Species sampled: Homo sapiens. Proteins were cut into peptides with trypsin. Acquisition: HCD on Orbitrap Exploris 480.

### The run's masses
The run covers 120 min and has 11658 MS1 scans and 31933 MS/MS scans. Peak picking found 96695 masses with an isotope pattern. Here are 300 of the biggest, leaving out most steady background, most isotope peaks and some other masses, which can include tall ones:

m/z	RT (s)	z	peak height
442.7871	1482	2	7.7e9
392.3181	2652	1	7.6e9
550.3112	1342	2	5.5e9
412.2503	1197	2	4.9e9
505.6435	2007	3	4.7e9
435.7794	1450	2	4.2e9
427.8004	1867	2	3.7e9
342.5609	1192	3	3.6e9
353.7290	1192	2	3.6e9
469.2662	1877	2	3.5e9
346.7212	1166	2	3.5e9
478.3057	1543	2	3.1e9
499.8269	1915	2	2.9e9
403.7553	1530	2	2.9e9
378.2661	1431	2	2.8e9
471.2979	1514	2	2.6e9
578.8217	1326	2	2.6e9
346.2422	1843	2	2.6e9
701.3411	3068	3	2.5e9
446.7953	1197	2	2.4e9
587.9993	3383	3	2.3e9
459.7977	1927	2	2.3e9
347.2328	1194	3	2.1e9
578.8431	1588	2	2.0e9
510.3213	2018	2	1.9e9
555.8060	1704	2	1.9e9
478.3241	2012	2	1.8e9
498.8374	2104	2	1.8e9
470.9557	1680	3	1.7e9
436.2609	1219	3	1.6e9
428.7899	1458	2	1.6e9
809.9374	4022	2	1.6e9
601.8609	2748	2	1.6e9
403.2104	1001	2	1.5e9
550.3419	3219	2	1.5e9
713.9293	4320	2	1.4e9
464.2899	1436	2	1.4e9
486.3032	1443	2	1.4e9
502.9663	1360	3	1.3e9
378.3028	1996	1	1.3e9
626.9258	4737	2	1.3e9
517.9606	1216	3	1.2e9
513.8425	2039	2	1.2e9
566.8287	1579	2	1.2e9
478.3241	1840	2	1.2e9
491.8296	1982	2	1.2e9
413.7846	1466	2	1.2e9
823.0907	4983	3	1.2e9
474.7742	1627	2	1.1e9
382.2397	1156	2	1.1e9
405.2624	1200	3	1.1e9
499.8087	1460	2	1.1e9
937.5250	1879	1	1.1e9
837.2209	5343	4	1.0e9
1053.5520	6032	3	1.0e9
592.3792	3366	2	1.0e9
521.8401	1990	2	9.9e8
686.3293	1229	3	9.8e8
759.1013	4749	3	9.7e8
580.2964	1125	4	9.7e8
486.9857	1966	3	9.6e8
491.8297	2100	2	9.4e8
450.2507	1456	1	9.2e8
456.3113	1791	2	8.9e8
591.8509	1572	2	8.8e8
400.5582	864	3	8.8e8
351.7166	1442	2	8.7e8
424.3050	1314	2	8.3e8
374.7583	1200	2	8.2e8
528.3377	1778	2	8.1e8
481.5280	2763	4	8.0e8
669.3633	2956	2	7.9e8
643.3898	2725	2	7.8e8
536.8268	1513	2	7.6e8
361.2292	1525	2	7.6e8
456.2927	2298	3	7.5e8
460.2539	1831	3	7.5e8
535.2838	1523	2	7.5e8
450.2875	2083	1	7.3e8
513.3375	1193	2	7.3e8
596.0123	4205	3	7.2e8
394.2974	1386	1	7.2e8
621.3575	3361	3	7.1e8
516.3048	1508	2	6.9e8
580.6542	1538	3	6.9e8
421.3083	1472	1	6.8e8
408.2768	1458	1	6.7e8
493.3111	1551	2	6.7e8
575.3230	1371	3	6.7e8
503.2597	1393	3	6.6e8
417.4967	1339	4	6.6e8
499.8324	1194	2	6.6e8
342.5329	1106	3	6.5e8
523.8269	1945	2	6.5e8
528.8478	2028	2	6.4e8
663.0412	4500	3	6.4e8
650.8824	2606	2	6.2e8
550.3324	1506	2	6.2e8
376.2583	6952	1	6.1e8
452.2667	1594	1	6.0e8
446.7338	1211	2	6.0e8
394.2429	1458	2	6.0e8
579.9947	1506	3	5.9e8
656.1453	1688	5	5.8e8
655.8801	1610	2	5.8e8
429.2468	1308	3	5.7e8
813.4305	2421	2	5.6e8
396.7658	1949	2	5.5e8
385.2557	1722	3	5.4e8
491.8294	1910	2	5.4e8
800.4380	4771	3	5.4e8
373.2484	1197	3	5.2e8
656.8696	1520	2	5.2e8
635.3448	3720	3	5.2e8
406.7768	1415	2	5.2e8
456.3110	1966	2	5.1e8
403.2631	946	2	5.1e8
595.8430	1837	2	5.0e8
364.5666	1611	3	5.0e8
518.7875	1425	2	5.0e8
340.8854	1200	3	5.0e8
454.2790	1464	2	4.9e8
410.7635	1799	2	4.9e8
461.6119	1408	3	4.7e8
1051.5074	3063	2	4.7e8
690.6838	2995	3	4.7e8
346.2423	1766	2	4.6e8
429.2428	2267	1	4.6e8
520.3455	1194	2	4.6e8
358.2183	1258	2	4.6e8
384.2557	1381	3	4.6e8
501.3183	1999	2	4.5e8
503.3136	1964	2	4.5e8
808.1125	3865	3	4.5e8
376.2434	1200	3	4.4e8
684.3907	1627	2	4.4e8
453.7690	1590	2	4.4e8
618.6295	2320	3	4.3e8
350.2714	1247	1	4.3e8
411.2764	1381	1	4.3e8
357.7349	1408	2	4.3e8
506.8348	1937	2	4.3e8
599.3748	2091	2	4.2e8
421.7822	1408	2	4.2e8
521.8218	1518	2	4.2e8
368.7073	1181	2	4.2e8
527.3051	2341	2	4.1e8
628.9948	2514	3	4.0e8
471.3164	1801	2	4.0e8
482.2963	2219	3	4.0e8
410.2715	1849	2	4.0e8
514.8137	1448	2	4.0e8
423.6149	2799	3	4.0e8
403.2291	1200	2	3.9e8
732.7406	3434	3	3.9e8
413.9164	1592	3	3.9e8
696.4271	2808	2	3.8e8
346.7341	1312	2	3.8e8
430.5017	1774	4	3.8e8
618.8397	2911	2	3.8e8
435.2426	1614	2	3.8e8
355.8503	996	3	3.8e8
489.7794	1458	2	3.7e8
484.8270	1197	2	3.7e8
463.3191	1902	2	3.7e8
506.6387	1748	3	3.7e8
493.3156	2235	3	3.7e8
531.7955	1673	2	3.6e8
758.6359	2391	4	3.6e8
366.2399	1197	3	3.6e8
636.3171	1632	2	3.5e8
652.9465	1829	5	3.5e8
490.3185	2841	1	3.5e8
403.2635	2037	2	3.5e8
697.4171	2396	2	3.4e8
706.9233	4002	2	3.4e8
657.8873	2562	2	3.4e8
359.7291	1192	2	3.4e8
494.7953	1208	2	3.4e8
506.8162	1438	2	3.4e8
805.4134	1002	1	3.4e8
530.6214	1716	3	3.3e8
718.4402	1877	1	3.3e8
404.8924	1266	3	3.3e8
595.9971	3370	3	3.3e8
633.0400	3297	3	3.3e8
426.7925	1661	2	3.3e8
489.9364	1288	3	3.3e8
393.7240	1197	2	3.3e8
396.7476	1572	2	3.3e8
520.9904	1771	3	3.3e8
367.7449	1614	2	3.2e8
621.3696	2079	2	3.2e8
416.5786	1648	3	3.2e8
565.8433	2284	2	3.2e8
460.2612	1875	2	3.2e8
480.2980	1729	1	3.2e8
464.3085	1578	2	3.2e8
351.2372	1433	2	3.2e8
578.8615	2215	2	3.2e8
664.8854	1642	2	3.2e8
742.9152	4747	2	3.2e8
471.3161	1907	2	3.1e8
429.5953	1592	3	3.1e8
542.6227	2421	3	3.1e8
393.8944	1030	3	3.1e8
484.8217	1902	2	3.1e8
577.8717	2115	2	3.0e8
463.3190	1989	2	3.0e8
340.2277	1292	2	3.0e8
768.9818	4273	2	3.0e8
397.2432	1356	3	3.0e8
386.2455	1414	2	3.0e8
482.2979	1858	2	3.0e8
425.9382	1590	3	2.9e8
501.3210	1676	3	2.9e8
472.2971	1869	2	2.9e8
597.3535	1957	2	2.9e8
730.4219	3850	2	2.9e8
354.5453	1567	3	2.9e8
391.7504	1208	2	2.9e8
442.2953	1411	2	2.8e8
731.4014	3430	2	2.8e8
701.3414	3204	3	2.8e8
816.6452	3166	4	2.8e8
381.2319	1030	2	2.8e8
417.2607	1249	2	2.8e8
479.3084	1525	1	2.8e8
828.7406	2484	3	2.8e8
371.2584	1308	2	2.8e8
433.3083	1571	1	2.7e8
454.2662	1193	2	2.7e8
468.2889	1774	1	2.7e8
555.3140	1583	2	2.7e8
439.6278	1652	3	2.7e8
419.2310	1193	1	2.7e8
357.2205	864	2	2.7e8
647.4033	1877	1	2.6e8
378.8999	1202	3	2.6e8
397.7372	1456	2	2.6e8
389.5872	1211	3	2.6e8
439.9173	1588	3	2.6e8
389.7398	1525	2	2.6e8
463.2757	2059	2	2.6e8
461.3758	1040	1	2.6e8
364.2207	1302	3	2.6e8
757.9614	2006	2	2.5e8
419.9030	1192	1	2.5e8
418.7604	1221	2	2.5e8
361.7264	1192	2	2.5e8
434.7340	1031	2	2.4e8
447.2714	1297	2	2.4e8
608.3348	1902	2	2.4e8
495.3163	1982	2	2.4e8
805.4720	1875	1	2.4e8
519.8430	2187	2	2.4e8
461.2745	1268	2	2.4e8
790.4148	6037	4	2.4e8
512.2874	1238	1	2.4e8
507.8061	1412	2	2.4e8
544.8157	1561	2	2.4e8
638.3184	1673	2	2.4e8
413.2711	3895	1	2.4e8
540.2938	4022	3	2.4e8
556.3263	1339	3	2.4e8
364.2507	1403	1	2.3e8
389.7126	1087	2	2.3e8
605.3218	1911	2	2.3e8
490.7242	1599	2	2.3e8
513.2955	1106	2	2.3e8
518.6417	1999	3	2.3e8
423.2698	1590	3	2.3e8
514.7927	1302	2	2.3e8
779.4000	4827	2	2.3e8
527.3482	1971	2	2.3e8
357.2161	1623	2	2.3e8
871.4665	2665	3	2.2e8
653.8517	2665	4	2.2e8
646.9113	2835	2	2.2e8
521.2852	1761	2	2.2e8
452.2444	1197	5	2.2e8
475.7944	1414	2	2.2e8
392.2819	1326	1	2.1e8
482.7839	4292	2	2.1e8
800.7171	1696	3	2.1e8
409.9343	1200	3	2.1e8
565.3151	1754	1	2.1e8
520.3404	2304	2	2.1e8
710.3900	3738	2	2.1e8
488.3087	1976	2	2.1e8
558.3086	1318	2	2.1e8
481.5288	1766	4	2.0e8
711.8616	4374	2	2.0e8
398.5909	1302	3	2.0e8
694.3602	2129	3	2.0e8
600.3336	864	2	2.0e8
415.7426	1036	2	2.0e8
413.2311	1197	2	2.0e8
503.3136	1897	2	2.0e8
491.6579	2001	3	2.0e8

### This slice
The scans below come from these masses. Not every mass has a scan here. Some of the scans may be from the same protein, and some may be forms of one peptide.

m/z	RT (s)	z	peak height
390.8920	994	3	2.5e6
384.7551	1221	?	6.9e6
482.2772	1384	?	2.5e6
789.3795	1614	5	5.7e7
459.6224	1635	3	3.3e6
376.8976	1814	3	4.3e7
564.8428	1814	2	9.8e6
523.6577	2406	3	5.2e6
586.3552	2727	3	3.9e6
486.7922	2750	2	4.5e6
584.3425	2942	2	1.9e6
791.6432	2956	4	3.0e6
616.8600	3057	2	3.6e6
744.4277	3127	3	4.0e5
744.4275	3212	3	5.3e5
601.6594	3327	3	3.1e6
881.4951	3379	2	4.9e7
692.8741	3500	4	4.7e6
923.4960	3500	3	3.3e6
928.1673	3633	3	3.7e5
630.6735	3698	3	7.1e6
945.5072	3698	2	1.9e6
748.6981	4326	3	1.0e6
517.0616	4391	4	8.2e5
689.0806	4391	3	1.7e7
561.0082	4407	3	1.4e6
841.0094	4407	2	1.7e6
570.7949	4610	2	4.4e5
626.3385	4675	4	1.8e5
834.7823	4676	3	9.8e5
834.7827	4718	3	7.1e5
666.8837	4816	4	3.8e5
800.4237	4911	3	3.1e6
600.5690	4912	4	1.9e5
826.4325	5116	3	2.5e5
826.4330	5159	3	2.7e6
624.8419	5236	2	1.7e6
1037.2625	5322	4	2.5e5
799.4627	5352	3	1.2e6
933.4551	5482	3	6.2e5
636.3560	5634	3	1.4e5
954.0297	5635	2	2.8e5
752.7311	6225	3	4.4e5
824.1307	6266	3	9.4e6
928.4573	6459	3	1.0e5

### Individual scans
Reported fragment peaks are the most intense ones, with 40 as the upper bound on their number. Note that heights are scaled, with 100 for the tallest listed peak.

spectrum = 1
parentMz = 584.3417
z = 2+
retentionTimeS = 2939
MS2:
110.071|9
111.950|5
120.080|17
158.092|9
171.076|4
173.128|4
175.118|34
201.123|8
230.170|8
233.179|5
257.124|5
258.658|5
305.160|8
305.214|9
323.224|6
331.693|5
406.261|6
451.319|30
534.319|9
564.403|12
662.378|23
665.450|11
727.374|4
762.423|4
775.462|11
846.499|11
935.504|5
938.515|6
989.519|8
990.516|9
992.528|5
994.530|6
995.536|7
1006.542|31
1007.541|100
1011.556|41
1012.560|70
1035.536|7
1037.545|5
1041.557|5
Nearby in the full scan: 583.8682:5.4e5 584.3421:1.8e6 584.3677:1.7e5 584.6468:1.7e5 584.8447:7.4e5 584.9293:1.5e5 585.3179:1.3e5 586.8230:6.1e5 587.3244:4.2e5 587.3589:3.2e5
Ranking:
- (+304.21)-TQQLAFR | secure, 99%
From: Complement C3 (C3, P01024)
Ions assigned: 120.080 is immonium F; 158.092 is y1-NH3; 175.118 is y1; 305.160 is y2-NH3; 305.214 is intact tag; 406.261 is b1; 534.319 is b2; 662.378 is b3; 762.423 is y6; 775.462 is b4; 846.499 is b5

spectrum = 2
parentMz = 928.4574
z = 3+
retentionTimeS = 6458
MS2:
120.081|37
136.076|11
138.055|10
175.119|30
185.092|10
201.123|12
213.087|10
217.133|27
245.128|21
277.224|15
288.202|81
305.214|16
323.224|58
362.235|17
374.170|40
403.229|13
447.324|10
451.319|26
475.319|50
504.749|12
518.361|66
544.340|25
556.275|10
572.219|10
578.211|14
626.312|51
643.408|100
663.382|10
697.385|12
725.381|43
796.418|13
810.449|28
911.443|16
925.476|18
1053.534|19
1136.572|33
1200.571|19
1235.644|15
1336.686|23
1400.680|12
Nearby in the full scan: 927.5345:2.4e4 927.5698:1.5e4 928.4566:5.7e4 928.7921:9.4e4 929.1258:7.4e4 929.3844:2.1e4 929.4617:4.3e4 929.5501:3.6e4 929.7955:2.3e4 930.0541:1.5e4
Ranking:
- (+304.21)-GIC(+47.98)VADPFEVTVM(+15.99)QDFFIDLR | probable, 90%
From: Complement C3 (C3, P01024)
Ions assigned: 120.081 is immonium F; 175.119 is y1; 185.092 is DP-CO internal; 201.123 is VT internal; 213.087 is DP internal; 217.133 is PF-CO internal; 245.128 is PF internal; 288.202 is y2; 305.214 is intact tag; 362.235 is b1; 374.170 is PFE internal; 403.229 is y3; 447.324 is a2; 475.319 is b2; 626.312 is b3; 663.382 is y5; 697.385 is a4; 725.381 is b4; 796.418 is b5; 810.449 is y6; 911.443 is b6; 925.476 is y7; 1053.534 is y8; 1136.572 is y9-CH4SO; 1200.571 is y9; 1235.644 is y10-CH4SO; 1336.686 is y11-CH4SO; 1400.680 is y11

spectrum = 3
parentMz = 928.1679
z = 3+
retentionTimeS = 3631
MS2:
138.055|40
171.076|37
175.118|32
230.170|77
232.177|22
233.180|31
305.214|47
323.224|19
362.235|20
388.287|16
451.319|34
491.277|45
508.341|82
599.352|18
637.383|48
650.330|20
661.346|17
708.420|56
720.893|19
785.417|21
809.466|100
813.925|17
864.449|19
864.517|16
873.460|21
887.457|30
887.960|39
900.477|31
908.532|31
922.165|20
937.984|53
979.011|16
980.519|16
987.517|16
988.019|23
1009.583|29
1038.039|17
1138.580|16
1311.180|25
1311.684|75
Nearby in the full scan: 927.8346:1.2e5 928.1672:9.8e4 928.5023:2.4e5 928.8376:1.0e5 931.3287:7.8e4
Ranking:
- (+304.21)-SEETK(+304.21)E(+14.02)NEGFTVTAEGK(+304.21) | uncertain, 40%
- (+304.21)-SE(+14.02)ETK(+304.21)ENEGFTVTAEGK(+304.21) | outside chance, 15%
- (+304.21)-SEE(+14.02)TK(+304.21)ENEGFTVTAEGK(+304.21) | outside chance, 15%
The fragments leave the site open.
From: Complement C3 (C3, P01024), if the peptide is right
Ions assigned for the leading candidate: 305.214 is intact tag; 451.319 is y1; 508.341 is y2; 637.383 is y3; 650.330 is b3; 708.420 is y4; 720.893 is b7++; 785.417 is b8++; 809.466 is y5; 813.925 is b9++; 887.457 is b10++; 887.960 is b10++ isotope; 908.532 is y6; 922.165 is precursor-H2O+++; 937.984 is b11++; 979.011 is b12-NH3++; 987.517 is b12++; 988.019 is b12++ isotope; 1009.583 is y7; 1038.039 is b13++

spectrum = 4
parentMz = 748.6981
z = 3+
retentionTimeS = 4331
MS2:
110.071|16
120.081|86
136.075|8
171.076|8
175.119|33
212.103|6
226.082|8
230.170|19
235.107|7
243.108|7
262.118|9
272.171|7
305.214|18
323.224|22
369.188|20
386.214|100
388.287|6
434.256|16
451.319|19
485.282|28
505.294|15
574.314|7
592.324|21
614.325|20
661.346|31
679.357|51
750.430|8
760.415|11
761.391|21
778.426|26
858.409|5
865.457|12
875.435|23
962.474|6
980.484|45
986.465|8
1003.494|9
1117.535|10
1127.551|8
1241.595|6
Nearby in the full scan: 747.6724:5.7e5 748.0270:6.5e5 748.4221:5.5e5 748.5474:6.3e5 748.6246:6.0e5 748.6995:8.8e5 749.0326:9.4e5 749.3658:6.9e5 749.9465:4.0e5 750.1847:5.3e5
Ranking:
- (+304.21)-EASSVSDFNQNFEVPNR | secure, 99%
From: Myeloid cell nuclear differentiation antigen (MNDA, P41218)
Ions assigned: 120.081 is immonium F; 175.119 is y1; 212.103 is PN internal; 243.108 is NQ internal; 262.118 is FN internal; 305.214 is intact tag; 369.188 is y3-NH3; 386.214 is y3; 434.256 is b1; 485.282 is y4; 505.294 is b2; 574.314 is b3-H2O; 592.324 is b3; 614.325 is y5; 661.346 is b4-H2O; 679.357 is b4; 750.430 is a5; 760.415 is b5-H2O; 761.391 is y6; 778.426 is b5; 858.409 is y7-NH3; 865.457 is b6; 875.435 is y7; 962.474 is b7-H2O; 980.484 is b7; 986.465 is y8-NH3; 1003.494 is y8; 1117.535 is y9; 1127.551 is b8; 1241.595 is b9

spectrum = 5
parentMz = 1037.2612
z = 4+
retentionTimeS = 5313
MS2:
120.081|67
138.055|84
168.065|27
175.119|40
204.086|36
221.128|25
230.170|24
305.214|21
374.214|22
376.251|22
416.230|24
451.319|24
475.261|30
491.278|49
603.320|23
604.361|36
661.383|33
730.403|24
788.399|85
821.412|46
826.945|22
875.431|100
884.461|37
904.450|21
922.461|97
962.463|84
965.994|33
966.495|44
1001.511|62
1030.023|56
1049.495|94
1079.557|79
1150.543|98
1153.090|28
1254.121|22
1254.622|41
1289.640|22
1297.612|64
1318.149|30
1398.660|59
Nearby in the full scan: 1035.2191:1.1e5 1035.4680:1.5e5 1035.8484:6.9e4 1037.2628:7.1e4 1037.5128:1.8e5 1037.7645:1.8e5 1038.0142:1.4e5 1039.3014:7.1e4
Ranking:
- (+304.21)-ADIGC(+57.02)TPGSGK(+304.21)DYAGVFSDAGLTFTSSSGQQTAQR | secure, 99%
From: Complement C3 (C3, P01024)
Ions assigned: 120.081 is immonium F; 175.119 is y1; 305.214 is intact tag; 374.214 is y3; 376.251 is b1; 475.261 is y4; 491.278 is b2; 603.320 is y5; 604.361 is b3; 661.383 is b4; 788.399 is y7; 821.412 is b5; 826.945 is b11++; 875.431 is y8; 884.461 is b12++; 904.450 is b6-H2O; 922.461 is b6; 962.463 is y9; 965.994 is b13++; 966.495 is b13++ isotope; 1001.511 is b14++; 1030.023 is b15++; 1049.495 is y10; 1079.557 is b16++; 1150.543 is y11; 1153.090 is b17++; 1254.121 is b19++; 1254.622 is b19++ isotope; 1289.640 is b20++; 1297.612 is y12; 1318.149 is b21++; 1398.660 is y13

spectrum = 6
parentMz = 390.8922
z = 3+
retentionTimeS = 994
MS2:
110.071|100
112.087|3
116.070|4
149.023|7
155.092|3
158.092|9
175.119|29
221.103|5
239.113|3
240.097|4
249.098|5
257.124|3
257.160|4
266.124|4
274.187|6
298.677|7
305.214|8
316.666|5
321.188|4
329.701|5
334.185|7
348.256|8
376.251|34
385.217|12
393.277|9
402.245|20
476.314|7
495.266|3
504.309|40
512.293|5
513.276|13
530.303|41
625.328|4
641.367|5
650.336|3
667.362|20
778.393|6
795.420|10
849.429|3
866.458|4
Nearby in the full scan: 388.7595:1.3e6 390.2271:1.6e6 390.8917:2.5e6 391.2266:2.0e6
Ranking:
- (+304.21)-AQHQQVR | secure, 99%
From: Small ribosomal subunit protein eS1 (RPS3A, P61247)
Ions assigned: 110.071 is immonium H; 112.087 is immonium R-NH3; 158.092 is y1-NH3; 175.119 is y1; 257.124 is QQ internal; 257.160 is y2-NH3; 266.124 is QH internal; 274.187 is y2; 305.214 is intact tag; 321.188 is b3++; 334.185 is y5++; 348.256 is a1; 376.251 is b1; 385.217 is b4++; 402.245 is y3; 476.314 is a2; 504.309 is b2; 512.293 is y4-H2O; 513.276 is y4-NH3; 530.303 is y4; 641.367 is b3; 650.336 is y5-NH3; 667.362 is y5; 778.393 is y6-NH3; 795.420 is y6

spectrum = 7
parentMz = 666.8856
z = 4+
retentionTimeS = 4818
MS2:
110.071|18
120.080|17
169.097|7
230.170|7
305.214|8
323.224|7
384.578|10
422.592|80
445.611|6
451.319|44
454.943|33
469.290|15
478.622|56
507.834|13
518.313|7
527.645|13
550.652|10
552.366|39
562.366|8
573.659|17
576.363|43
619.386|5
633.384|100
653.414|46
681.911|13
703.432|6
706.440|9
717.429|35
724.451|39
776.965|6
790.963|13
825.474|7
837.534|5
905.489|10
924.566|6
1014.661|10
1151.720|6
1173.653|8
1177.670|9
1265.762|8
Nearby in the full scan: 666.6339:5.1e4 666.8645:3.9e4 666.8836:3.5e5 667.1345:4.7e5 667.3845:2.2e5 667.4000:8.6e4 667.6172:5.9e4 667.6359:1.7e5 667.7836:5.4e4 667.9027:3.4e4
Ranking:
- (+304.21)-VRVELLHNPAFC(+57.02)SLATTK(+304.21) | secure, 99%
From: Complement C3 (C3, P01024)
Ions assigned: 110.071 is immonium H; 120.080 is immonium F; 169.097 is PA internal; 305.214 is intact tag; 384.578 is b7+++; 422.592 is b8+++; 451.319 is y1; 454.943 is b9+++; 478.622 is b10+++; 507.834 is b6++; 527.645 is b11+++; 552.366 is y2; 576.363 is b7++; 633.384 is b8++; 653.414 is y3; 681.911 is b9++; 706.440 is y4-H2O; 717.429 is b10++; 724.451 is y4; 790.963 is b11++; 837.534 is y5; 905.489 is b13-H2O++; 924.566 is y6; 1014.661 is b6; 1151.720 is b7; 1265.762 is b8

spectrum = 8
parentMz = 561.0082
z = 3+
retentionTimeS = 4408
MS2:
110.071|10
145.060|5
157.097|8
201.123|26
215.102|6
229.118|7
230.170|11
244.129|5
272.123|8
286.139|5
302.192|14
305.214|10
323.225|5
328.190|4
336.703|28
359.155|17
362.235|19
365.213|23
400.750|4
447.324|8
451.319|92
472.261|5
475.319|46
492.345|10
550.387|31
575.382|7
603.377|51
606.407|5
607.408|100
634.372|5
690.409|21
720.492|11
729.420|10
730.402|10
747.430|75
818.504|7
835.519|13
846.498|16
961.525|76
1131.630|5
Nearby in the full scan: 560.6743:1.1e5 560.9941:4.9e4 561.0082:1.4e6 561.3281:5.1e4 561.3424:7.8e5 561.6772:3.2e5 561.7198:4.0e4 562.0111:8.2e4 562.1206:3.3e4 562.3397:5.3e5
Ranking:
- (+304.21)-GLQSGVDIGVK(+304.21) | secure, 99%
From: Calponin-2 (CNN2, Q99439)
Ions assigned: 145.060 is SG internal; 157.097 is GV internal; 201.123 is DI-CO internal; 215.102 is VD internal; 229.118 is DI internal; 244.129 is SGV internal; 272.123 is GVD internal; 286.139 is DIG internal; 305.214 is intact tag; 359.155 is SGVD internal; 362.235 is b1; 447.324 is a2; 451.319 is y1; 475.319 is b2; 550.387 is y2; 575.382 is a3; 603.377 is b3; 607.408 is y3; 690.409 is b4; 720.492 is y4; 729.420 is b5-H2O; 730.402 is b5-NH3; 747.430 is b5; 818.504 is a6; 835.519 is y5; 846.498 is b6; 961.525 is b7; 1131.630 is b9

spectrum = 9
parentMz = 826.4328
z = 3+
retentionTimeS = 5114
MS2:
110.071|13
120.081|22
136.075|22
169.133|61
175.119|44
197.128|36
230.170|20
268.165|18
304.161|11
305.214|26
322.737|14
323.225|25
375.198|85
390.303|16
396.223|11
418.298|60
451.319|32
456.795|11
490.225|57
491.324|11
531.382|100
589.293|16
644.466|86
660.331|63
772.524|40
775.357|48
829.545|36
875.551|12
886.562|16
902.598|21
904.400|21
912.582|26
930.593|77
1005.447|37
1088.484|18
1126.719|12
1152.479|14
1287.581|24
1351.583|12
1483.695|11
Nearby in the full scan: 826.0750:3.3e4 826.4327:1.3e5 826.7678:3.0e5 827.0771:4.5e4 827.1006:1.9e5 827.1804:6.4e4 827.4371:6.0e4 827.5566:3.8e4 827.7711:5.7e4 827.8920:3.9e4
Ranking:
- (+304.21)-ILLQGTPVAQM(+15.99)TEDAVDAER | secure, 99%
From: Complement C3 (C3, P01024)
Ions assigned: 169.133 is PV-CO internal; 175.119 is y1; 197.128 is PV internal; 268.165 is PVA internal; 304.161 is y2; 305.214 is intact tag; 375.198 is y3; 390.303 is a1; 396.223 is PVAQ internal; 418.298 is b1; 490.225 is y4; 531.382 is b2; 589.293 is y5; 644.466 is b3; 660.331 is y6; 772.524 is b4; 775.357 is y7; 829.545 is b5; 902.598 is a6; 904.400 is y8; 912.582 is b6-H2O; 930.593 is b6; 1005.447 is y9; 1088.484 is y10-CH4SO; 1126.719 is b8; 1152.479 is y10; 1287.581 is y12-CH4SO; 1351.583 is y12; 1483.695 is y14-CH4SO

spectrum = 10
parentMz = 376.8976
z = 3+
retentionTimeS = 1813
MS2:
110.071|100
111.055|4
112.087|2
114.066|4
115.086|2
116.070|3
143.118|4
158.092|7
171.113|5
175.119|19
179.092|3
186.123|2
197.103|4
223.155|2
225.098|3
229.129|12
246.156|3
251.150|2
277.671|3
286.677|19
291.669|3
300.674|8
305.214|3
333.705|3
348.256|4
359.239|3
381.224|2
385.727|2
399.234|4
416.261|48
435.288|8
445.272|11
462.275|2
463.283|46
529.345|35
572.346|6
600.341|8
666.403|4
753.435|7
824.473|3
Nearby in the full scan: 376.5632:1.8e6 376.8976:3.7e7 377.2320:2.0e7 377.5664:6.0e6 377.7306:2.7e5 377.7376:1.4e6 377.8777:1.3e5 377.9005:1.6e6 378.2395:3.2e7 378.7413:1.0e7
Ranking:
- (+304.21)-ASHLGLAR | secure, 99%
From: Complement C3 (C3, P01024)
Ions assigned: 110.071 is immonium H; 112.087 is immonium R-NH3; 143.118 is LG-CO internal; 158.092 is y1-NH3; 171.113 is LG internal; 175.119 is y1; 197.103 is SH-CO internal; 223.155 is HL-CO internal; 225.098 is SH internal; 229.129 is y2-NH3; 246.156 is y2; 251.150 is HL internal; 291.669 is b3-H2O++; 300.674 is b3++; 305.214 is intact tag; 333.705 is y6++; 348.256 is a1; 359.239 is y3; 385.727 is b5++; 399.234 is y4-NH3; 416.261 is y4; 435.288 is a2; 445.272 is b2-H2O; 463.283 is b2; 529.345 is y5; 572.346 is a3; 600.341 is b3; 666.403 is y6; 753.435 is y7

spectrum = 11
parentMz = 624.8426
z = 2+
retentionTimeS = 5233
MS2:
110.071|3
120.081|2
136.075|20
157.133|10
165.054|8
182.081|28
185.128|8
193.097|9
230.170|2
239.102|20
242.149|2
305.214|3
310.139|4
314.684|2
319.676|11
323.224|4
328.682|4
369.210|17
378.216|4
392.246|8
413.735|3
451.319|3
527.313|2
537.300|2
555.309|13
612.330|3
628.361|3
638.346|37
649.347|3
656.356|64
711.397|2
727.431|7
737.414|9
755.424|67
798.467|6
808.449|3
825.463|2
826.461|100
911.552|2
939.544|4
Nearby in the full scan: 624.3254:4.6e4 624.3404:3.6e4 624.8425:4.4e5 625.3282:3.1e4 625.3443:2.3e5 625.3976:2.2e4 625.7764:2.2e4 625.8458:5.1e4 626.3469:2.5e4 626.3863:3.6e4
Ranking:
- (+304.21)-SYTVAIAGY | secure, 99%
From: Complement C3 (C3, P01024)
Ions assigned: 136.075 is immonium Y; 157.133 is AI-CO internal; 182.081 is y1; 185.128 is AI internal; 239.102 is y2; 242.149 is IAG internal; 305.214 is intact tag; 310.139 is y3; 392.246 is b1; 527.313 is a2; 537.300 is b2-H2O; 555.309 is b2; 628.361 is a3; 638.346 is b3-H2O; 656.356 is b3; 727.431 is a4; 737.414 is b4-H2O; 755.424 is b4; 798.467 is a5; 808.449 is b5-H2O; 826.461 is b5; 911.552 is a6; 939.544 is b6

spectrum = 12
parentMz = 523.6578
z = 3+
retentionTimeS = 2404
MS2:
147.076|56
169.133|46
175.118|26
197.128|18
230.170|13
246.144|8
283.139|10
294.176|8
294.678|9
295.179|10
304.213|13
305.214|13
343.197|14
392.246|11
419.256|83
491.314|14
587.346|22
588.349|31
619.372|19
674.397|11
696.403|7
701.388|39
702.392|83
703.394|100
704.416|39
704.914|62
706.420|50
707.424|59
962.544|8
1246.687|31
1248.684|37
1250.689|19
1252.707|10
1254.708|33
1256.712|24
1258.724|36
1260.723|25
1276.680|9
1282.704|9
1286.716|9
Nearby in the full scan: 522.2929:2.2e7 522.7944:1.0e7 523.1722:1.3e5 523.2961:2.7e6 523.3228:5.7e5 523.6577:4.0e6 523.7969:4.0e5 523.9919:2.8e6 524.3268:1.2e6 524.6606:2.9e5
Ranking:
- (+304.21)-SVQLTEK(+304.21)R | secure, 99%
From: Complement C3 (C3, P01024)
Ions assigned: 175.118 is y1; 304.213 is y2++; 305.214 is intact tag; 392.246 is b1; 419.256 is y4++; 491.314 is b2; 619.372 is b3; 962.544 is b6

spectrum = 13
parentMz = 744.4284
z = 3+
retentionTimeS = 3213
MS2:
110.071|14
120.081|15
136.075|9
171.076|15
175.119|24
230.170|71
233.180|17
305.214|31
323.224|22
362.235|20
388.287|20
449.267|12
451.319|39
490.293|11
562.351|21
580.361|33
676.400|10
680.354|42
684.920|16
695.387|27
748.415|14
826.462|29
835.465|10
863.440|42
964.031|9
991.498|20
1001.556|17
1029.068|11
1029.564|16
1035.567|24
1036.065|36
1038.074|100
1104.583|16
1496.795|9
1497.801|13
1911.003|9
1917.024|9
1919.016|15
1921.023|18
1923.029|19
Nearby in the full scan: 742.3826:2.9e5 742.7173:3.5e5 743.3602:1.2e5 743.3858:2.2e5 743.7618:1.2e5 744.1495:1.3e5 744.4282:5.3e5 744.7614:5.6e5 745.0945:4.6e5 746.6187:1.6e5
Ranking:
- (+304.21)-GSIGEN(+0.98)QIK(+304.21)DEK(+304.21) | secure, 99%
From: Isoform 4 of Caldesmon (CALD1, Q05682-4)
Ions assigned: 305.214 is intact tag; 362.235 is b1; 449.267 is b2; 451.319 is y1; 562.351 is b3; 580.361 is y2; 676.400 is y6-NH3++; 684.920 is y6++; 695.387 is y3; 748.415 is b5; 826.462 is b10++; 835.465 is y9++; 863.440 is b6; 991.498 is b7; 1104.583 is b8

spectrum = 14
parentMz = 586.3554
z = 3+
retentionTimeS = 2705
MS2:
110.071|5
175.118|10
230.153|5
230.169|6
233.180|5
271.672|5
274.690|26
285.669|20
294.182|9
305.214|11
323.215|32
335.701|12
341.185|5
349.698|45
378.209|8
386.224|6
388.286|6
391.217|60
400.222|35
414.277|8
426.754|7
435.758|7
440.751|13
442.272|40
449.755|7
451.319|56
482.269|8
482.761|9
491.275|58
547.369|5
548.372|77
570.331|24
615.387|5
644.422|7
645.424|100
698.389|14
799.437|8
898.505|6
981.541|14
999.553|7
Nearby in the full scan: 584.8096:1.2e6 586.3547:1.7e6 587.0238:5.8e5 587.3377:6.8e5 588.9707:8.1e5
Ranking:
- (+304.21)-HQQTVTIPPK(+304.21) | secure, 99%
From: Complement C3 (C3, P01024)
Ions assigned: 110.071 is immonium H; 274.690 is y2++; 285.669 is b2++; 305.214 is intact tag; 323.215 is y3++; 341.185 is b3-NH3++; 349.698 is b3++; 391.217 is b4-H2O++; 400.222 is b4++; 414.277 is a1; 440.751 is b5-H2O++; 442.272 is b1; 449.755 is b5++; 451.319 is y1; 491.275 is b6-H2O++; 548.372 is y2; 570.331 is b2; 645.424 is y3; 698.389 is b3; 799.437 is b4; 898.505 is b5; 981.541 is b6-H2O; 999.553 is b6

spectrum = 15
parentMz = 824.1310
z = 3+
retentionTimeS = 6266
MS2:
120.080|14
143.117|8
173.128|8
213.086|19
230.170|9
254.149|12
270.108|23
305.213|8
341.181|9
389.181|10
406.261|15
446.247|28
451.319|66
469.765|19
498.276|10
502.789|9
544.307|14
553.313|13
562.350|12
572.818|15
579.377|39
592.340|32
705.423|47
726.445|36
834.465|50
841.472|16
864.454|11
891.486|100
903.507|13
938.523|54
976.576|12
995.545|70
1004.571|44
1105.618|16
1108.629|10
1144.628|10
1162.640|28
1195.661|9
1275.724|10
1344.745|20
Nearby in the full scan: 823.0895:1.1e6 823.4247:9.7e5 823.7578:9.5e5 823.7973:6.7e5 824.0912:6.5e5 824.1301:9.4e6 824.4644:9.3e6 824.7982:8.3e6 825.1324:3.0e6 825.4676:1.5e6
Ranking:
- (+304.21)-TWIEGLTGLSIGPDFQK(+304.21) | secure, 99%
From: Calponin-2 (CNN2, Q99439)
Ions assigned: 120.080 is immonium F; 213.086 is PD internal; 270.108 is GPD internal; 305.213 is intact tag; 406.261 is b1; 451.319 is y1; 469.765 is y5++; 498.276 is y6++; 562.350 is y2-NH3; 579.377 is y2; 592.340 is b2; 705.423 is b3; 726.445 is y3; 834.465 is b4; 841.472 is y4; 891.486 is b5; 938.523 is y5; 976.576 is a6; 995.545 is y6; 1004.571 is b6; 1105.618 is b7; 1108.629 is y7; 1144.628 is b8-H2O; 1162.640 is b8; 1195.661 is y8; 1275.724 is b9; 1344.745 is b10-H2O

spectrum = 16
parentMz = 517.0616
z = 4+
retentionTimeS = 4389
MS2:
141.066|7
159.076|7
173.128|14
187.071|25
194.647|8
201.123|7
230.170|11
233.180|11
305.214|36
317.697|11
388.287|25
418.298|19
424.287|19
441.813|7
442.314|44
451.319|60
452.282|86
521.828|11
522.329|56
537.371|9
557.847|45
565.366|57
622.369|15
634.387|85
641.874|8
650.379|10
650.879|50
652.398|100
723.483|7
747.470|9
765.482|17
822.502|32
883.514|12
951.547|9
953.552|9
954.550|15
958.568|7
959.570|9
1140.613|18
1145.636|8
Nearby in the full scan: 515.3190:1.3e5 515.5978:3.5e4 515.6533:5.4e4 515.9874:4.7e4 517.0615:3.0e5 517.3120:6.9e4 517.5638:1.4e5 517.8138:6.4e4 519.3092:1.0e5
Ranking:
- (+304.21)-FISLGEAC(+57.02)K(+304.21)K(+304.21) | secure, 99%
From: Complement C3 (C3, P01024)
Ions assigned: 159.076 is GE-CO internal; 173.128 is IS-CO internal; 187.071 is GE internal; 201.123 is IS internal; 305.214 is intact tag; 424.287 is a1; 442.314 is y2++; 451.319 is y1; 452.282 is b1; 522.329 is y3++; 537.371 is a2; 557.847 is y4++; 565.366 is b2; 622.369 is y5++; 634.387 is b3-H2O; 641.874 is y6-H2O++; 650.879 is y6++; 652.398 is b3; 747.470 is b4-H2O; 765.482 is b4; 822.502 is b5; 951.547 is b6

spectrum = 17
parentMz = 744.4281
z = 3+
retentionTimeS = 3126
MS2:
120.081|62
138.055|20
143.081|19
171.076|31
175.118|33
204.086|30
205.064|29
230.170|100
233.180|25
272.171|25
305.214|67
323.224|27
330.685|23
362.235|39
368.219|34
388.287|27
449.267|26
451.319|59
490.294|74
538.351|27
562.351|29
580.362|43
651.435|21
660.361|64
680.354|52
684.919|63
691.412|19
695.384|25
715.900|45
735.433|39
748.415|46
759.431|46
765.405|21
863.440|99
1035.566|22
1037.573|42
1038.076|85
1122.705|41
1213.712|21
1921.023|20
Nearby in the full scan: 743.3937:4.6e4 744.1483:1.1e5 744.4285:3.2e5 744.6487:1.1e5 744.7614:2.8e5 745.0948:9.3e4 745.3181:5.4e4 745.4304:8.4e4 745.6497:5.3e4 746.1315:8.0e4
Same precursor as scan 13. The peaks in common include that scan's b2, b3, b5, b6, y1, y2, y3 and y6++.
Ranking:
- (+304.21)-GSIGEN(+0.98)QIK(+304.21)DEK(+304.21) | secure, 99%
From: Isoform 4 of Caldesmon (CALD1, Q05682-4)
Ions assigned: 305.214 is intact tag; 362.235 is b1; 449.267 is b2; 451.319 is y1; 562.351 is b3; 580.362 is y2; 684.919 is y6++; 695.384 is y3; 748.415 is b5; 863.440 is b6

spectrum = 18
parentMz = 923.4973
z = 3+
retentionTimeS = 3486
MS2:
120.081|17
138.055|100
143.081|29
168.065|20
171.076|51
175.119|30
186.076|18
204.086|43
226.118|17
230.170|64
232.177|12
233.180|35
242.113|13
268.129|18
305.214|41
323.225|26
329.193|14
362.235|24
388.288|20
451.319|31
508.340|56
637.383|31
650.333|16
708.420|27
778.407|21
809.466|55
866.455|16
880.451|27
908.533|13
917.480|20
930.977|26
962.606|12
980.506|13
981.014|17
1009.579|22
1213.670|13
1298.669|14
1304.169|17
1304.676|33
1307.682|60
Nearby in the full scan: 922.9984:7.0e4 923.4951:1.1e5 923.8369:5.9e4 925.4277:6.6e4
Ranking:
- (+304.21)-SEETK(+304.21)ENEGFTVTAEGK(+304.21) | secure, 99%
From: Complement C3 (C3, P01024)
Ions assigned: 120.081 is immonium F; 305.214 is intact tag; 451.319 is y1; 508.340 is y2; 637.383 is y3; 650.333 is b3; 708.420 is y4; 778.407 is b8++; 809.466 is y5; 880.451 is b10++; 908.533 is y6; 930.977 is b11++; 980.506 is b12++; 981.014 is b12++ isotope; 1009.579 is y7; 1213.670 is y9

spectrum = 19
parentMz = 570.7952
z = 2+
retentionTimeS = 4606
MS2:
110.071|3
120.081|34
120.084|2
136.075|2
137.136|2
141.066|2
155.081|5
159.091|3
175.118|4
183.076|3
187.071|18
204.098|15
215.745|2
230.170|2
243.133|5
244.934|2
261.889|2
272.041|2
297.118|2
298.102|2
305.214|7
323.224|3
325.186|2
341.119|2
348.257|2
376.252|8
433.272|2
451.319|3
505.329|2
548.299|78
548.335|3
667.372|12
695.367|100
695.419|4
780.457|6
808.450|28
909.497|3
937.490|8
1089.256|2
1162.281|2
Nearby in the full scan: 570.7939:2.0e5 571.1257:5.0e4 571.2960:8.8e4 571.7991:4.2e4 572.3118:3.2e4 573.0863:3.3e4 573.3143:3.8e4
Ranking:
- (+304.21)-AGDFLEAN | secure, 99%
From: Complement C3 (C3, P01024)
Ions assigned: 120.081 is immonium F; 187.071 is y2-NH3; 204.098 is y2; 243.133 is LE internal; 305.214 is intact tag; 348.257 is a1; 376.252 is b1; 433.272 is b2; 548.299 is b3; 667.372 is a4; 695.367 is b4; 780.457 is a5; 808.450 is b5; 909.497 is a6; 937.490 is b6

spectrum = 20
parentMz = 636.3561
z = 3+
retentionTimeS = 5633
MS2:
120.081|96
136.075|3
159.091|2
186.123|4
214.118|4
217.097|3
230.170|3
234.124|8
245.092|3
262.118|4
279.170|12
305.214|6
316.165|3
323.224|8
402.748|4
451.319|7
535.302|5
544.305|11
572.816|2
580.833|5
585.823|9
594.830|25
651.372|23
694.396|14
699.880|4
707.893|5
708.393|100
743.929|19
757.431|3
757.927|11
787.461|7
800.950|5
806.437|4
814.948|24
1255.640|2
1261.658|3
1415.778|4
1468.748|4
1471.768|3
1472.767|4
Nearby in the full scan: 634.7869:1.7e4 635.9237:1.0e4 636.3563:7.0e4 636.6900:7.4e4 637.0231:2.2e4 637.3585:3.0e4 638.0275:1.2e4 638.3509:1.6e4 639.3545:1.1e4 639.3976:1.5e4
Ranking:
- (+304.21)-TELRPGETLNVNFL | secure, 99%
From: Complement C3 (C3, P01024)
Ions assigned: 120.081 is immonium F; 186.123 is NV-CO internal; 214.118 is NV internal; 234.124 is NF-CO internal; 262.118 is NF internal; 279.170 is y2; 305.214 is intact tag; 402.748 is b4++; 535.302 is b2; 544.305 is b7++; 585.823 is b8-H2O++; 594.830 is b8++; 651.372 is b9++; 699.880 is b10-NH3++; 708.393 is b10++; 757.927 is b11++; 787.461 is b4-NH3; 806.437 is b12-NH3++; 814.948 is b12++; 1415.778 is b10

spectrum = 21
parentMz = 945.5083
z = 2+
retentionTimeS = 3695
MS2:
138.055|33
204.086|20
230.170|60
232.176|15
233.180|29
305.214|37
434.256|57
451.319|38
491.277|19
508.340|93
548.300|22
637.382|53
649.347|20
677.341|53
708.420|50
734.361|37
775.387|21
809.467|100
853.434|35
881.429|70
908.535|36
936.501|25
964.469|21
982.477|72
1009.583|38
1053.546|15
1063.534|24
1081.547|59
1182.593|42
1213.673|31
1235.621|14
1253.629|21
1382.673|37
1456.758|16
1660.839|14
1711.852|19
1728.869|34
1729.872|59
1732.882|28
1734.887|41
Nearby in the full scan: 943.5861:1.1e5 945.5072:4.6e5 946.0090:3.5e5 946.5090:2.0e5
Against scan 18, the neutral mass is about 878.47 Da lighter. The peaks in common include scan 18's y1, y2, y3, y4, y5, y6, y7 and y9.
Ranking:
- (+304.21)-ENEGFTVTAEGK(+304.21) | secure, 99%
From: Complement C3 (C3, P01024)
Ions assigned: 305.214 is intact tag; 434.256 is b1; 451.319 is y1; 508.340 is y2; 548.300 is b2; 637.382 is y3; 649.347 is a3; 677.341 is b3; 708.420 is y4; 734.361 is b4; 809.467 is y5; 853.434 is a5; 881.429 is b5; 908.535 is y6; 936.501 is precursor-H2O++; 964.469 is b6-H2O; 982.477 is b6; 1009.583 is y7; 1053.546 is a7; 1063.534 is b7-H2O; 1081.547 is b7; 1182.593 is b8; 1213.673 is y9; 1235.621 is b9-H2O; 1253.629 is b9; 1382.673 is b10; 1456.758 is y11

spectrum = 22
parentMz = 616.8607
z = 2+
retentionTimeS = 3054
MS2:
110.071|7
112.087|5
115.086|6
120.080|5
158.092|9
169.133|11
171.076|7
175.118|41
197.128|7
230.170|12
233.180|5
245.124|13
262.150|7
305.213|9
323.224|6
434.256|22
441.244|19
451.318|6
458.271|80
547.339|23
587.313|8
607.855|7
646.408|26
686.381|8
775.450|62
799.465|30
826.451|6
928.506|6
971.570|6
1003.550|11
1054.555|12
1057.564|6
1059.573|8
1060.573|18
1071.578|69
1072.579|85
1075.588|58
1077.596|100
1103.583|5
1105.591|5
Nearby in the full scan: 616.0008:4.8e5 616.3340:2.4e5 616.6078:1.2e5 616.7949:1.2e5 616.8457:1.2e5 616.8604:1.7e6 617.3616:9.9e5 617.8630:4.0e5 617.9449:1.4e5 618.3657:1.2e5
Ranking:
- (+304.21)-ELVEPVSR | secure, 99%
From: Very long-chain specific acyl-CoA dehydrogenase, mitochondrial (ACADVL, P49748)
Ions assigned: 112.087 is immonium R-NH3; 158.092 is y1-NH3; 169.133 is PV-CO internal; 175.118 is y1; 197.128 is PV internal; 245.124 is y2-NH3; 262.150 is y2; 305.213 is intact tag; 434.256 is b1; 441.244 is y4-NH3; 458.271 is y4; 547.339 is b2; 587.313 is y5; 607.855 is precursor-H2O++; 646.408 is b3; 686.381 is y6; 775.450 is b4; 799.465 is y7; 971.570 is b6

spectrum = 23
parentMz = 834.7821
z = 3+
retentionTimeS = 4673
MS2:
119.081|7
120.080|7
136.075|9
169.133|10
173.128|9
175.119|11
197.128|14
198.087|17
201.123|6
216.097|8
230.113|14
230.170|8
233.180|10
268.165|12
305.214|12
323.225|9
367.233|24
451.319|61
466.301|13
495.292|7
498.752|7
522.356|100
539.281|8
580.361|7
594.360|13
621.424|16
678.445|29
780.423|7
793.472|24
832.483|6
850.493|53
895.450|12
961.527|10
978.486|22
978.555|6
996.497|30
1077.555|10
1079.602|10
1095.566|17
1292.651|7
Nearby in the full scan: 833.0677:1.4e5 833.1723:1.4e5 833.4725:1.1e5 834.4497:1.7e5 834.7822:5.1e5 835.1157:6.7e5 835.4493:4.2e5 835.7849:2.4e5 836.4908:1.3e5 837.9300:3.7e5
Ranking:
- VPVAVQGEDTVQSLTQGDGVAK(+304.21) | secure, 98%
From: Complement C3 (C3, P01024)
Ions assigned: 169.133 is a2; 173.128 is TV-CO internal; 197.128 is b2; 198.087 is QS-H2O internal; 201.123 is TV internal; 216.097 is QS internal; 230.113 is TQ internal; 268.165 is PVA internal; 305.214 is intact tag; 367.233 is b4; 451.319 is y1; 466.301 is b5; 495.292 is PVAVQ internal; 522.356 is y2; 594.360 is b6; 621.424 is y3; 678.445 is y4; 780.423 is b8; 793.472 is y5; 832.483 is y6-H2O; 850.493 is y6; 895.450 is b9; 961.527 is y7-NH3; 978.486 is b10-H2O; 978.555 is y7; 996.497 is b10; 1077.555 is b11-H2O; 1079.602 is y8; 1095.566 is b11; 1292.651 is b13-H2O

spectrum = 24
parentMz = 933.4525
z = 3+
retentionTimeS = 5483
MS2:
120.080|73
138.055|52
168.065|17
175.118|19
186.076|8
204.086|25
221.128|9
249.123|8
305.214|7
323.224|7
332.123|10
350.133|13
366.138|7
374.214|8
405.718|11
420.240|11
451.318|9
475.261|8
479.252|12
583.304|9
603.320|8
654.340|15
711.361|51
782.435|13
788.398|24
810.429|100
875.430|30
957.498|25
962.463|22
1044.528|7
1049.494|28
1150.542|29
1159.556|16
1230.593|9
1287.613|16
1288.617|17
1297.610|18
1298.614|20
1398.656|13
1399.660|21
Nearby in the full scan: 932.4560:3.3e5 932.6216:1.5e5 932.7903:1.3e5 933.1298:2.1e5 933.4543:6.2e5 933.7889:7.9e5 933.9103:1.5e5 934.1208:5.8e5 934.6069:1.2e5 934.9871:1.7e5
Relative to scan 5, this peptide measures about 1347.68 Da lighter. Shared peaks include scan 5's y5, y7, y8, y9, y10, y11, y12 and y13.
Ranking:
- (+304.21)-DYAGVFSDAGLTFTSSSGQQTAQR | secure, 99%
From: Complement C3 (C3, P01024)
Ions assigned: 120.080 is immonium F; 175.118 is y1; 221.128 is TF-CO internal; 249.123 is TF internal; 305.214 is intact tag; 332.123 is FSD-H2O internal; 350.133 is FSD internal; 374.214 is y3; 420.240 is b1; 475.261 is y4; 583.304 is b2; 603.320 is y5; 654.340 is b3; 711.361 is b4; 782.435 is a5; 788.398 is y7; 810.429 is b5; 875.430 is y8; 957.498 is b6; 962.463 is y9; 1044.528 is b7; 1049.494 is y10; 1150.542 is y11; 1159.556 is b8; 1230.593 is b9; 1287.613 is b10; 1288.617 is b10 isotope; 1297.610 is y12; 1298.614 is y12 isotope; 1398.656 is y13; 1399.660 is y13 isotope

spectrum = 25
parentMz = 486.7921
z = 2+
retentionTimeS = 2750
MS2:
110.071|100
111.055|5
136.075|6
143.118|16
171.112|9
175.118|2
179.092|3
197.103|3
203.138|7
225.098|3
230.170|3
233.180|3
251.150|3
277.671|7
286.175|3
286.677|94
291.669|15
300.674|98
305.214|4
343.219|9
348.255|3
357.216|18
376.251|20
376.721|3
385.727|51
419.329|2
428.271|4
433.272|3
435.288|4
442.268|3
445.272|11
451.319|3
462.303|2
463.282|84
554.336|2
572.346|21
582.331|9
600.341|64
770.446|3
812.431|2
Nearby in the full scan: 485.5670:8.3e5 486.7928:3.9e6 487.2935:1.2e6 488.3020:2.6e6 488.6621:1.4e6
Relative to scan 10, the neutral mass is about 156.10 Da lighter. The peaks in common include that scan's b2, b3 and b5++. Shifted by that mass: that scan's y3 to 203.138 (y2 here).
Ranking:
- (+304.21)-ASHLGLA | secure, 98%
From: Complement C3 (C3, P01024)
Ions assigned: 110.071 is immonium H; 143.118 is LG-CO internal; 171.112 is LG internal; 197.103 is SH-CO internal; 203.138 is y2; 225.098 is SH internal; 251.150 is HL internal; 305.214 is intact tag; 348.255 is a1; 357.216 is b4++; 376.251 is b1; 376.721 is b5-H2O++; 385.727 is b5++; 435.288 is a2; 442.268 is b6++; 445.272 is b2-H2O; 463.282 is b2; 572.346 is a3; 582.331 is b3-H2O; 600.341 is b3; 770.446 is b5

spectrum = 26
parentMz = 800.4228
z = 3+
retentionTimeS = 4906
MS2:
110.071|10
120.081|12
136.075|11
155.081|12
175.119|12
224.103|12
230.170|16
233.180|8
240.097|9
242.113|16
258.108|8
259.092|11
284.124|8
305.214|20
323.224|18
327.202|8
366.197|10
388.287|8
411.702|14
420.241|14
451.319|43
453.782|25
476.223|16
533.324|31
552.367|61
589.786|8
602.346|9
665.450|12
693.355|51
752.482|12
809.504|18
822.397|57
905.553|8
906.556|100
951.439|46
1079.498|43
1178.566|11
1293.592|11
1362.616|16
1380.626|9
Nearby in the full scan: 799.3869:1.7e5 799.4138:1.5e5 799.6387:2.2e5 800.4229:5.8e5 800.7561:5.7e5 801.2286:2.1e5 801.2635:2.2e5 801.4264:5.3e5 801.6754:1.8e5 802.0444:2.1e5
Ranking:
- (+304.21)-DIC(+57.02)EEQVN(+0.98)SLPGSITK(+304.21) | secure, 99%
From: Complement C3 (C3, P01024)
Ions assigned: 155.081 is PG internal; 224.103 is PGS-H2O internal; 240.097 is EQ-H2O internal; 242.113 is PGS internal; 258.108 is EQ internal; 259.092 is EE internal; 305.214 is intact tag; 420.241 is b1; 451.319 is y1; 453.782 is y6++; 533.324 is b2; 552.367 is y2; 602.346 is y9-H2O++; 665.450 is y3; 693.355 is b3; 752.482 is y4; 809.504 is y5; 822.397 is b4; 906.556 is y6; 951.439 is b5; 1079.498 is b6; 1178.566 is b7; 1293.592 is b8; 1362.616 is b9-H2O; 1380.626 is b9

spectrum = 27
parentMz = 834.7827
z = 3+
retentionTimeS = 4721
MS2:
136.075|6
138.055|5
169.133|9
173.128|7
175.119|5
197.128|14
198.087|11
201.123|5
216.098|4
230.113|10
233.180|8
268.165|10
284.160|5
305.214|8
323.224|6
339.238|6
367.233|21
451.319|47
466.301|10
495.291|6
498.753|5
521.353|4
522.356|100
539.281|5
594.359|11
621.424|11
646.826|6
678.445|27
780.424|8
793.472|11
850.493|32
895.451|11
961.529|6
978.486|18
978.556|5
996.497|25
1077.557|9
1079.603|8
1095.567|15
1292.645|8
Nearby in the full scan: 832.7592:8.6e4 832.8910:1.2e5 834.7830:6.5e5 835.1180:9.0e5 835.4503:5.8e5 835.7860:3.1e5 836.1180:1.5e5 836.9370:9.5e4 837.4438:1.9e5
The same precursor as scan 23. Recurring here: scan 23's y1, y2, y3, y4, y5, y6, y7 and y8.
Ranking:
- VPVAVQGEDTVQSLTQGDGVAK(+304.21) | secure, 98%
From: Complement C3 (C3, P01024)
Ions assigned: 169.133 is a2; 173.128 is TV-CO internal; 197.128 is b2; 198.087 is QS-H2O internal; 201.123 is TV internal; 216.098 is QS internal; 230.113 is TQ internal; 268.165 is PVA internal; 305.214 is intact tag; 339.238 is a4; 367.233 is b4; 451.319 is y1; 466.301 is b5; 495.291 is PVAVQ internal; 522.356 is y2; 594.359 is b6; 621.424 is y3; 678.445 is y4; 780.424 is b8; 793.472 is y5; 850.493 is y6; 895.451 is b9; 961.529 is y7-NH3; 978.486 is b10-H2O; 978.556 is y7; 996.497 is b10; 1077.557 is b11-H2O; 1079.603 is y8; 1095.567 is b11; 1292.645 is b13-H2O

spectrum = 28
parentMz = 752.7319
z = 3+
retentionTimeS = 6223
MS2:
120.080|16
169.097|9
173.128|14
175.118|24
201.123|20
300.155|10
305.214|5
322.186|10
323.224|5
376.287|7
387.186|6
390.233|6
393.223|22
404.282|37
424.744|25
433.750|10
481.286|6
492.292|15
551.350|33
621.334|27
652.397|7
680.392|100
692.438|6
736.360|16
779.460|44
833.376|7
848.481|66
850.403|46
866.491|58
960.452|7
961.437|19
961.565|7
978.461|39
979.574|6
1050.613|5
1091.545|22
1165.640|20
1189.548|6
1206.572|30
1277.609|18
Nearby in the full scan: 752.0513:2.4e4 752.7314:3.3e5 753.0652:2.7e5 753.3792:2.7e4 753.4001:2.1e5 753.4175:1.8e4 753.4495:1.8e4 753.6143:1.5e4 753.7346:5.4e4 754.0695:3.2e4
Ranking:
- (+304.21)-VFEVSLADLQNDEVAFR | secure, 99%
From: Small ribosomal subunit protein eS1 (RPS3A, P61247)
Ions assigned: 120.080 is immonium F; 173.128 is SL-CO internal; 175.118 is y1; 201.123 is SL internal; 300.155 is LAD internal; 305.214 is intact tag; 322.186 is y2; 376.287 is a1; 387.186 is SLAD internal; 393.223 is y3; 404.282 is b1; 492.292 is y4; 551.350 is b2; 621.334 is y5; 652.397 is a3; 680.392 is b3; 736.360 is y6; 779.460 is b4; 833.376 is y7-NH3; 848.481 is b5-H2O; 850.403 is y7; 866.491 is b5; 960.452 is y8-H2O; 961.437 is y8-NH3; 961.565 is b6-H2O; 978.461 is y8; 979.574 is b6; 1050.613 is b7; 1091.545 is y9; 1165.640 is b8; 1189.548 is y10-NH3; 1206.572 is y10; 1277.609 is y11

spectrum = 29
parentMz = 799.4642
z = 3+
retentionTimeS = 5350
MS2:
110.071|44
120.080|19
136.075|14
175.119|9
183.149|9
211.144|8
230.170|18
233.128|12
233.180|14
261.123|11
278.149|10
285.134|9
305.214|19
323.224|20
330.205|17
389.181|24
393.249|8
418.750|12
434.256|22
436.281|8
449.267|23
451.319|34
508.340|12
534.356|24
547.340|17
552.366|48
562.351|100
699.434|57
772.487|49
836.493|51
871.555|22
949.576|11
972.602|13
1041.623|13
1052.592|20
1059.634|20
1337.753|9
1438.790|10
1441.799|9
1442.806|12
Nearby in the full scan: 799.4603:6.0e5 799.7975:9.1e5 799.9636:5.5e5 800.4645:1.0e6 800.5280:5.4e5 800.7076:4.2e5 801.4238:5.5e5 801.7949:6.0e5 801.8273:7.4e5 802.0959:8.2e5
Ranking:
- (+304.21)-SGIPIVTSPYQIHFTK(+304.21) | secure, 99%
From: Complement C3 (C3, P01024)
Ions assigned: 110.071 is immonium H; 120.080 is immonium F; 136.075 is immonium Y; 183.149 is IP-CO internal; 211.144 is IP internal; 233.128 is PY-CO internal; 261.123 is PY internal; 285.134 is HF internal; 305.214 is intact tag; 389.181 is PYQ internal; 418.750 is y4++; 449.267 is b2; 451.319 is y1; 534.356 is a3; 552.366 is y2; 562.351 is b3; 699.434 is y3; 772.487 is b5; 836.493 is y4; 871.555 is b6; 949.576 is y5; 972.602 is b7; 1041.623 is b8-H2O; 1059.634 is b8; 1337.753 is y8

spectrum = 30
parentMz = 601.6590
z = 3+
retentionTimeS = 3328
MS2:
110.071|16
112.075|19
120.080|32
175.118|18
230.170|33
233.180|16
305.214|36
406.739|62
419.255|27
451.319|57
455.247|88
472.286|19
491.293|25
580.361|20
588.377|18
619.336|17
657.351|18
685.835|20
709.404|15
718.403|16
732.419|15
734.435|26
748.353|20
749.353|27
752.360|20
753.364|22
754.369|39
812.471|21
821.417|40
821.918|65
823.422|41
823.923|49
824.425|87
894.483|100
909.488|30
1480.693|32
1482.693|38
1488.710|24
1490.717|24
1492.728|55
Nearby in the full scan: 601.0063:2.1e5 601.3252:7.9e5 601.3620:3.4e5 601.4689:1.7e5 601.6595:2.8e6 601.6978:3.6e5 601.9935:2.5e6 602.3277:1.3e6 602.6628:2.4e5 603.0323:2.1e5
Ranking:
- (+304.21)-WFRN(+0.98)GQEEK(+304.21) | secure, 99%
From: HLA class II histocompatibility antigen, DR beta 3 chain (HLA-DRB3, P79483) (or a close relative)
Ions assigned: 120.080 is immonium F; 305.214 is intact tag; 451.319 is y1; 455.247 is b4++; 491.293 is b1; 580.361 is y2; 709.404 is y3; 894.483 is y5; 909.488 is b4

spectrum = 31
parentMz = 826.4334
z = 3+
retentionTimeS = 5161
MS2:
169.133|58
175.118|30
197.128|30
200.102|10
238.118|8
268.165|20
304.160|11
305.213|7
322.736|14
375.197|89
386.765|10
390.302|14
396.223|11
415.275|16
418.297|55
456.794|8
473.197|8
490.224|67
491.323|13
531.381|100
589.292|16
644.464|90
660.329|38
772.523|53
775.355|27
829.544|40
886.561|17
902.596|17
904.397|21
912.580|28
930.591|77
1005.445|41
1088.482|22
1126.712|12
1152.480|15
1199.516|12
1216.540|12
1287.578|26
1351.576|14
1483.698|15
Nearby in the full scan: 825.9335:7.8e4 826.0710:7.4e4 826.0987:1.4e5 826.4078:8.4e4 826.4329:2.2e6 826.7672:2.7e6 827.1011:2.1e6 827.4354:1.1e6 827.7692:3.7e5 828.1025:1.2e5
The same precursor as scan 9. Recurring here: that scan's y4, y5, y6, y7, y8, y9, y10 and y12.
Ranking:
- (+304.21)-ILLQGTPVAQM(+15.99)TEDAVDAER | secure, 99%
From: Complement C3 (C3, P01024)
Ions assigned: 169.133 is PV-CO internal; 175.118 is y1; 197.128 is PV internal; 200.102 is AQ internal; 268.165 is PVA internal; 304.160 is y2; 305.213 is intact tag; 375.197 is y3; 390.302 is a1; 396.223 is PVAQ internal; 418.297 is b1; 473.197 is y4-NH3; 490.224 is y4; 531.381 is b2; 589.292 is y5; 644.464 is b3; 660.329 is y6; 772.523 is b4; 775.355 is y7; 829.544 is b5; 902.596 is a6; 904.397 is y8; 912.580 is b6-H2O; 930.591 is b6; 1005.445 is y9; 1088.482 is y10-CH4SO; 1126.712 is b8; 1152.480 is y10; 1216.540 is y11-CH4SO; 1287.578 is y12-CH4SO; 1351.576 is y12; 1483.698 is y14-CH4SO

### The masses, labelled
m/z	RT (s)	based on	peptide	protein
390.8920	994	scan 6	(+304.21)-AQHQQVR	RPS3A
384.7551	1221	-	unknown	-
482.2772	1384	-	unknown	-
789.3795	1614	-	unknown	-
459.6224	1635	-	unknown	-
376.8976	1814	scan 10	(+304.21)-ASHLGLAR	C3
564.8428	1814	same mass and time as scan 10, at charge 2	(+304.21)-ASHLGLAR	C3
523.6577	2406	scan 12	(+304.21)-SVQLTEK(+304.21)R	C3
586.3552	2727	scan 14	(+304.21)-HQQTVTIPPK(+304.21)	C3
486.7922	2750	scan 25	(+304.21)-ASHLGLA	C3
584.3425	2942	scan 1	(+304.21)-TQQLAFR	C3
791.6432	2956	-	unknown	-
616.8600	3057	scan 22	(+304.21)-ELVEPVSR	ACADVL
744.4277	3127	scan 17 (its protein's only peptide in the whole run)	(+304.21)-GSIGEN(+0.98)QIK(+304.21)DEK(+304.21)	CALD1 (rests on one peptide)
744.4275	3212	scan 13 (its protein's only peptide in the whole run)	(+304.21)-GSIGEN(+0.98)QIK(+304.21)DEK(+304.21)	CALD1 (rests on one peptide)
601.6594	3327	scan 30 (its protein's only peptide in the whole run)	(+304.21)-WFRN(+0.98)GQEEK(+304.21)	HLA-DRB3 (or a close relative) (rests on one peptide)
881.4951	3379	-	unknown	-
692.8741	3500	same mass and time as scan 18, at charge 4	(+304.21)-SEETK(+304.21)ENEGFTVTAEGK(+304.21)	C3
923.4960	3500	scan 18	(+304.21)-SEETK(+304.21)ENEGFTVTAEGK(+304.21)	C3
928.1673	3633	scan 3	(+304.21)-SEETK(+304.21)E(+14.02)NEGFTVTAEGK(+304.21) (only a guess)	C3, if the peptide is right
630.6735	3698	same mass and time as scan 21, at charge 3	(+304.21)-ENEGFTVTAEGK(+304.21)	C3
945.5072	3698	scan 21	(+304.21)-ENEGFTVTAEGK(+304.21)	C3
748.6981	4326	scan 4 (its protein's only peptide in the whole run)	(+304.21)-EASSVSDFNQNFEVPNR	MNDA (rests on one peptide)
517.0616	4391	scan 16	(+304.21)-FISLGEAC(+57.02)K(+304.21)K(+304.21)	C3
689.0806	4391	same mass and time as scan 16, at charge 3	(+304.21)-FISLGEAC(+57.02)K(+304.21)K(+304.21)	C3
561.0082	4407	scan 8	(+304.21)-GLQSGVDIGVK(+304.21)	CNN2
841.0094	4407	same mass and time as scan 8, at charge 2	(+304.21)-GLQSGVDIGVK(+304.21)	CNN2
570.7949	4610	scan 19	(+304.21)-AGDFLEAN	C3
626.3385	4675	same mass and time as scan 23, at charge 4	VPVAVQGEDTVQSLTQGDGVAK(+304.21)	C3
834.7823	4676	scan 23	VPVAVQGEDTVQSLTQGDGVAK(+304.21)	C3
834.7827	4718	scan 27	VPVAVQGEDTVQSLTQGDGVAK(+304.21)	C3
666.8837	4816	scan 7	(+304.21)-VRVELLHNPAFC(+57.02)SLATTK(+304.21)	C3
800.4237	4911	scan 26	(+304.21)-DIC(+57.02)EEQVN(+0.98)SLPGSITK(+304.21)	C3
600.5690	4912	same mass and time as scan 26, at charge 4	(+304.21)-DIC(+57.02)EEQVN(+0.98)SLPGSITK(+304.21)	C3
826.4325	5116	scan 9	(+304.21)-ILLQGTPVAQM(+15.99)TEDAVDAER	C3
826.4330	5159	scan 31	(+304.21)-ILLQGTPVAQM(+15.99)TEDAVDAER	C3
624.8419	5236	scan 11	(+304.21)-SYTVAIAGY	C3
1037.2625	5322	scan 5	(+304.21)-ADIGC(+57.02)TPGSGK(+304.21)DYAGVFSDAGLTFTSSSGQQTAQR	C3
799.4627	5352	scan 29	(+304.21)-SGIPIVTSPYQIHFTK(+304.21)	C3
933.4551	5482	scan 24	(+304.21)-DYAGVFSDAGLTFTSSSGQQTAQR	C3
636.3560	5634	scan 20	(+304.21)-TELRPGETLNVNFL	C3
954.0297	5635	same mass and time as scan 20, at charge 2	(+304.21)-TELRPGETLNVNFL	C3
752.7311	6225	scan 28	(+304.21)-VFEVSLADLQNDEVAFR	RPS3A
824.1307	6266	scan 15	(+304.21)-TWIEGLTGLSIGPDFQK(+304.21)	CNN2
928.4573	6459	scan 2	(+304.21)-GIC(+47.98)VADPFEVTVM(+15.99)QDFFIDLR	C3

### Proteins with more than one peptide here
- Scans 1, 2, 5, 7, 9, 10, 11, 12, 14, 16, 18, 19, 20, 21, 23, 24, 25, 26, 27, 29 and 31: 19 peptides of Complement C3 (C3, P01024). These scans cover residues 344-359, 387-408, 463-476, 623-657, 672-679, 713-722, 741-748, 814-834, 862-879, 882-891, 980-999, 1054-1060, 1156-1179, 1186-1194 and 1321-1337 of its 1663 residues. Scan 3 may belong here too.
- Scans 6 and 28: 2 peptides of Small ribosomal subunit protein eS1 (RPS3A, P61247). These scans cover residues 66-82 and 156-162 of its 264 residues.
- Scans 8 and 15: 2 peptides of Calponin-2 (CNN2, Q99439). These scans cover residues 36-52 and 135-145 of its 309 residues.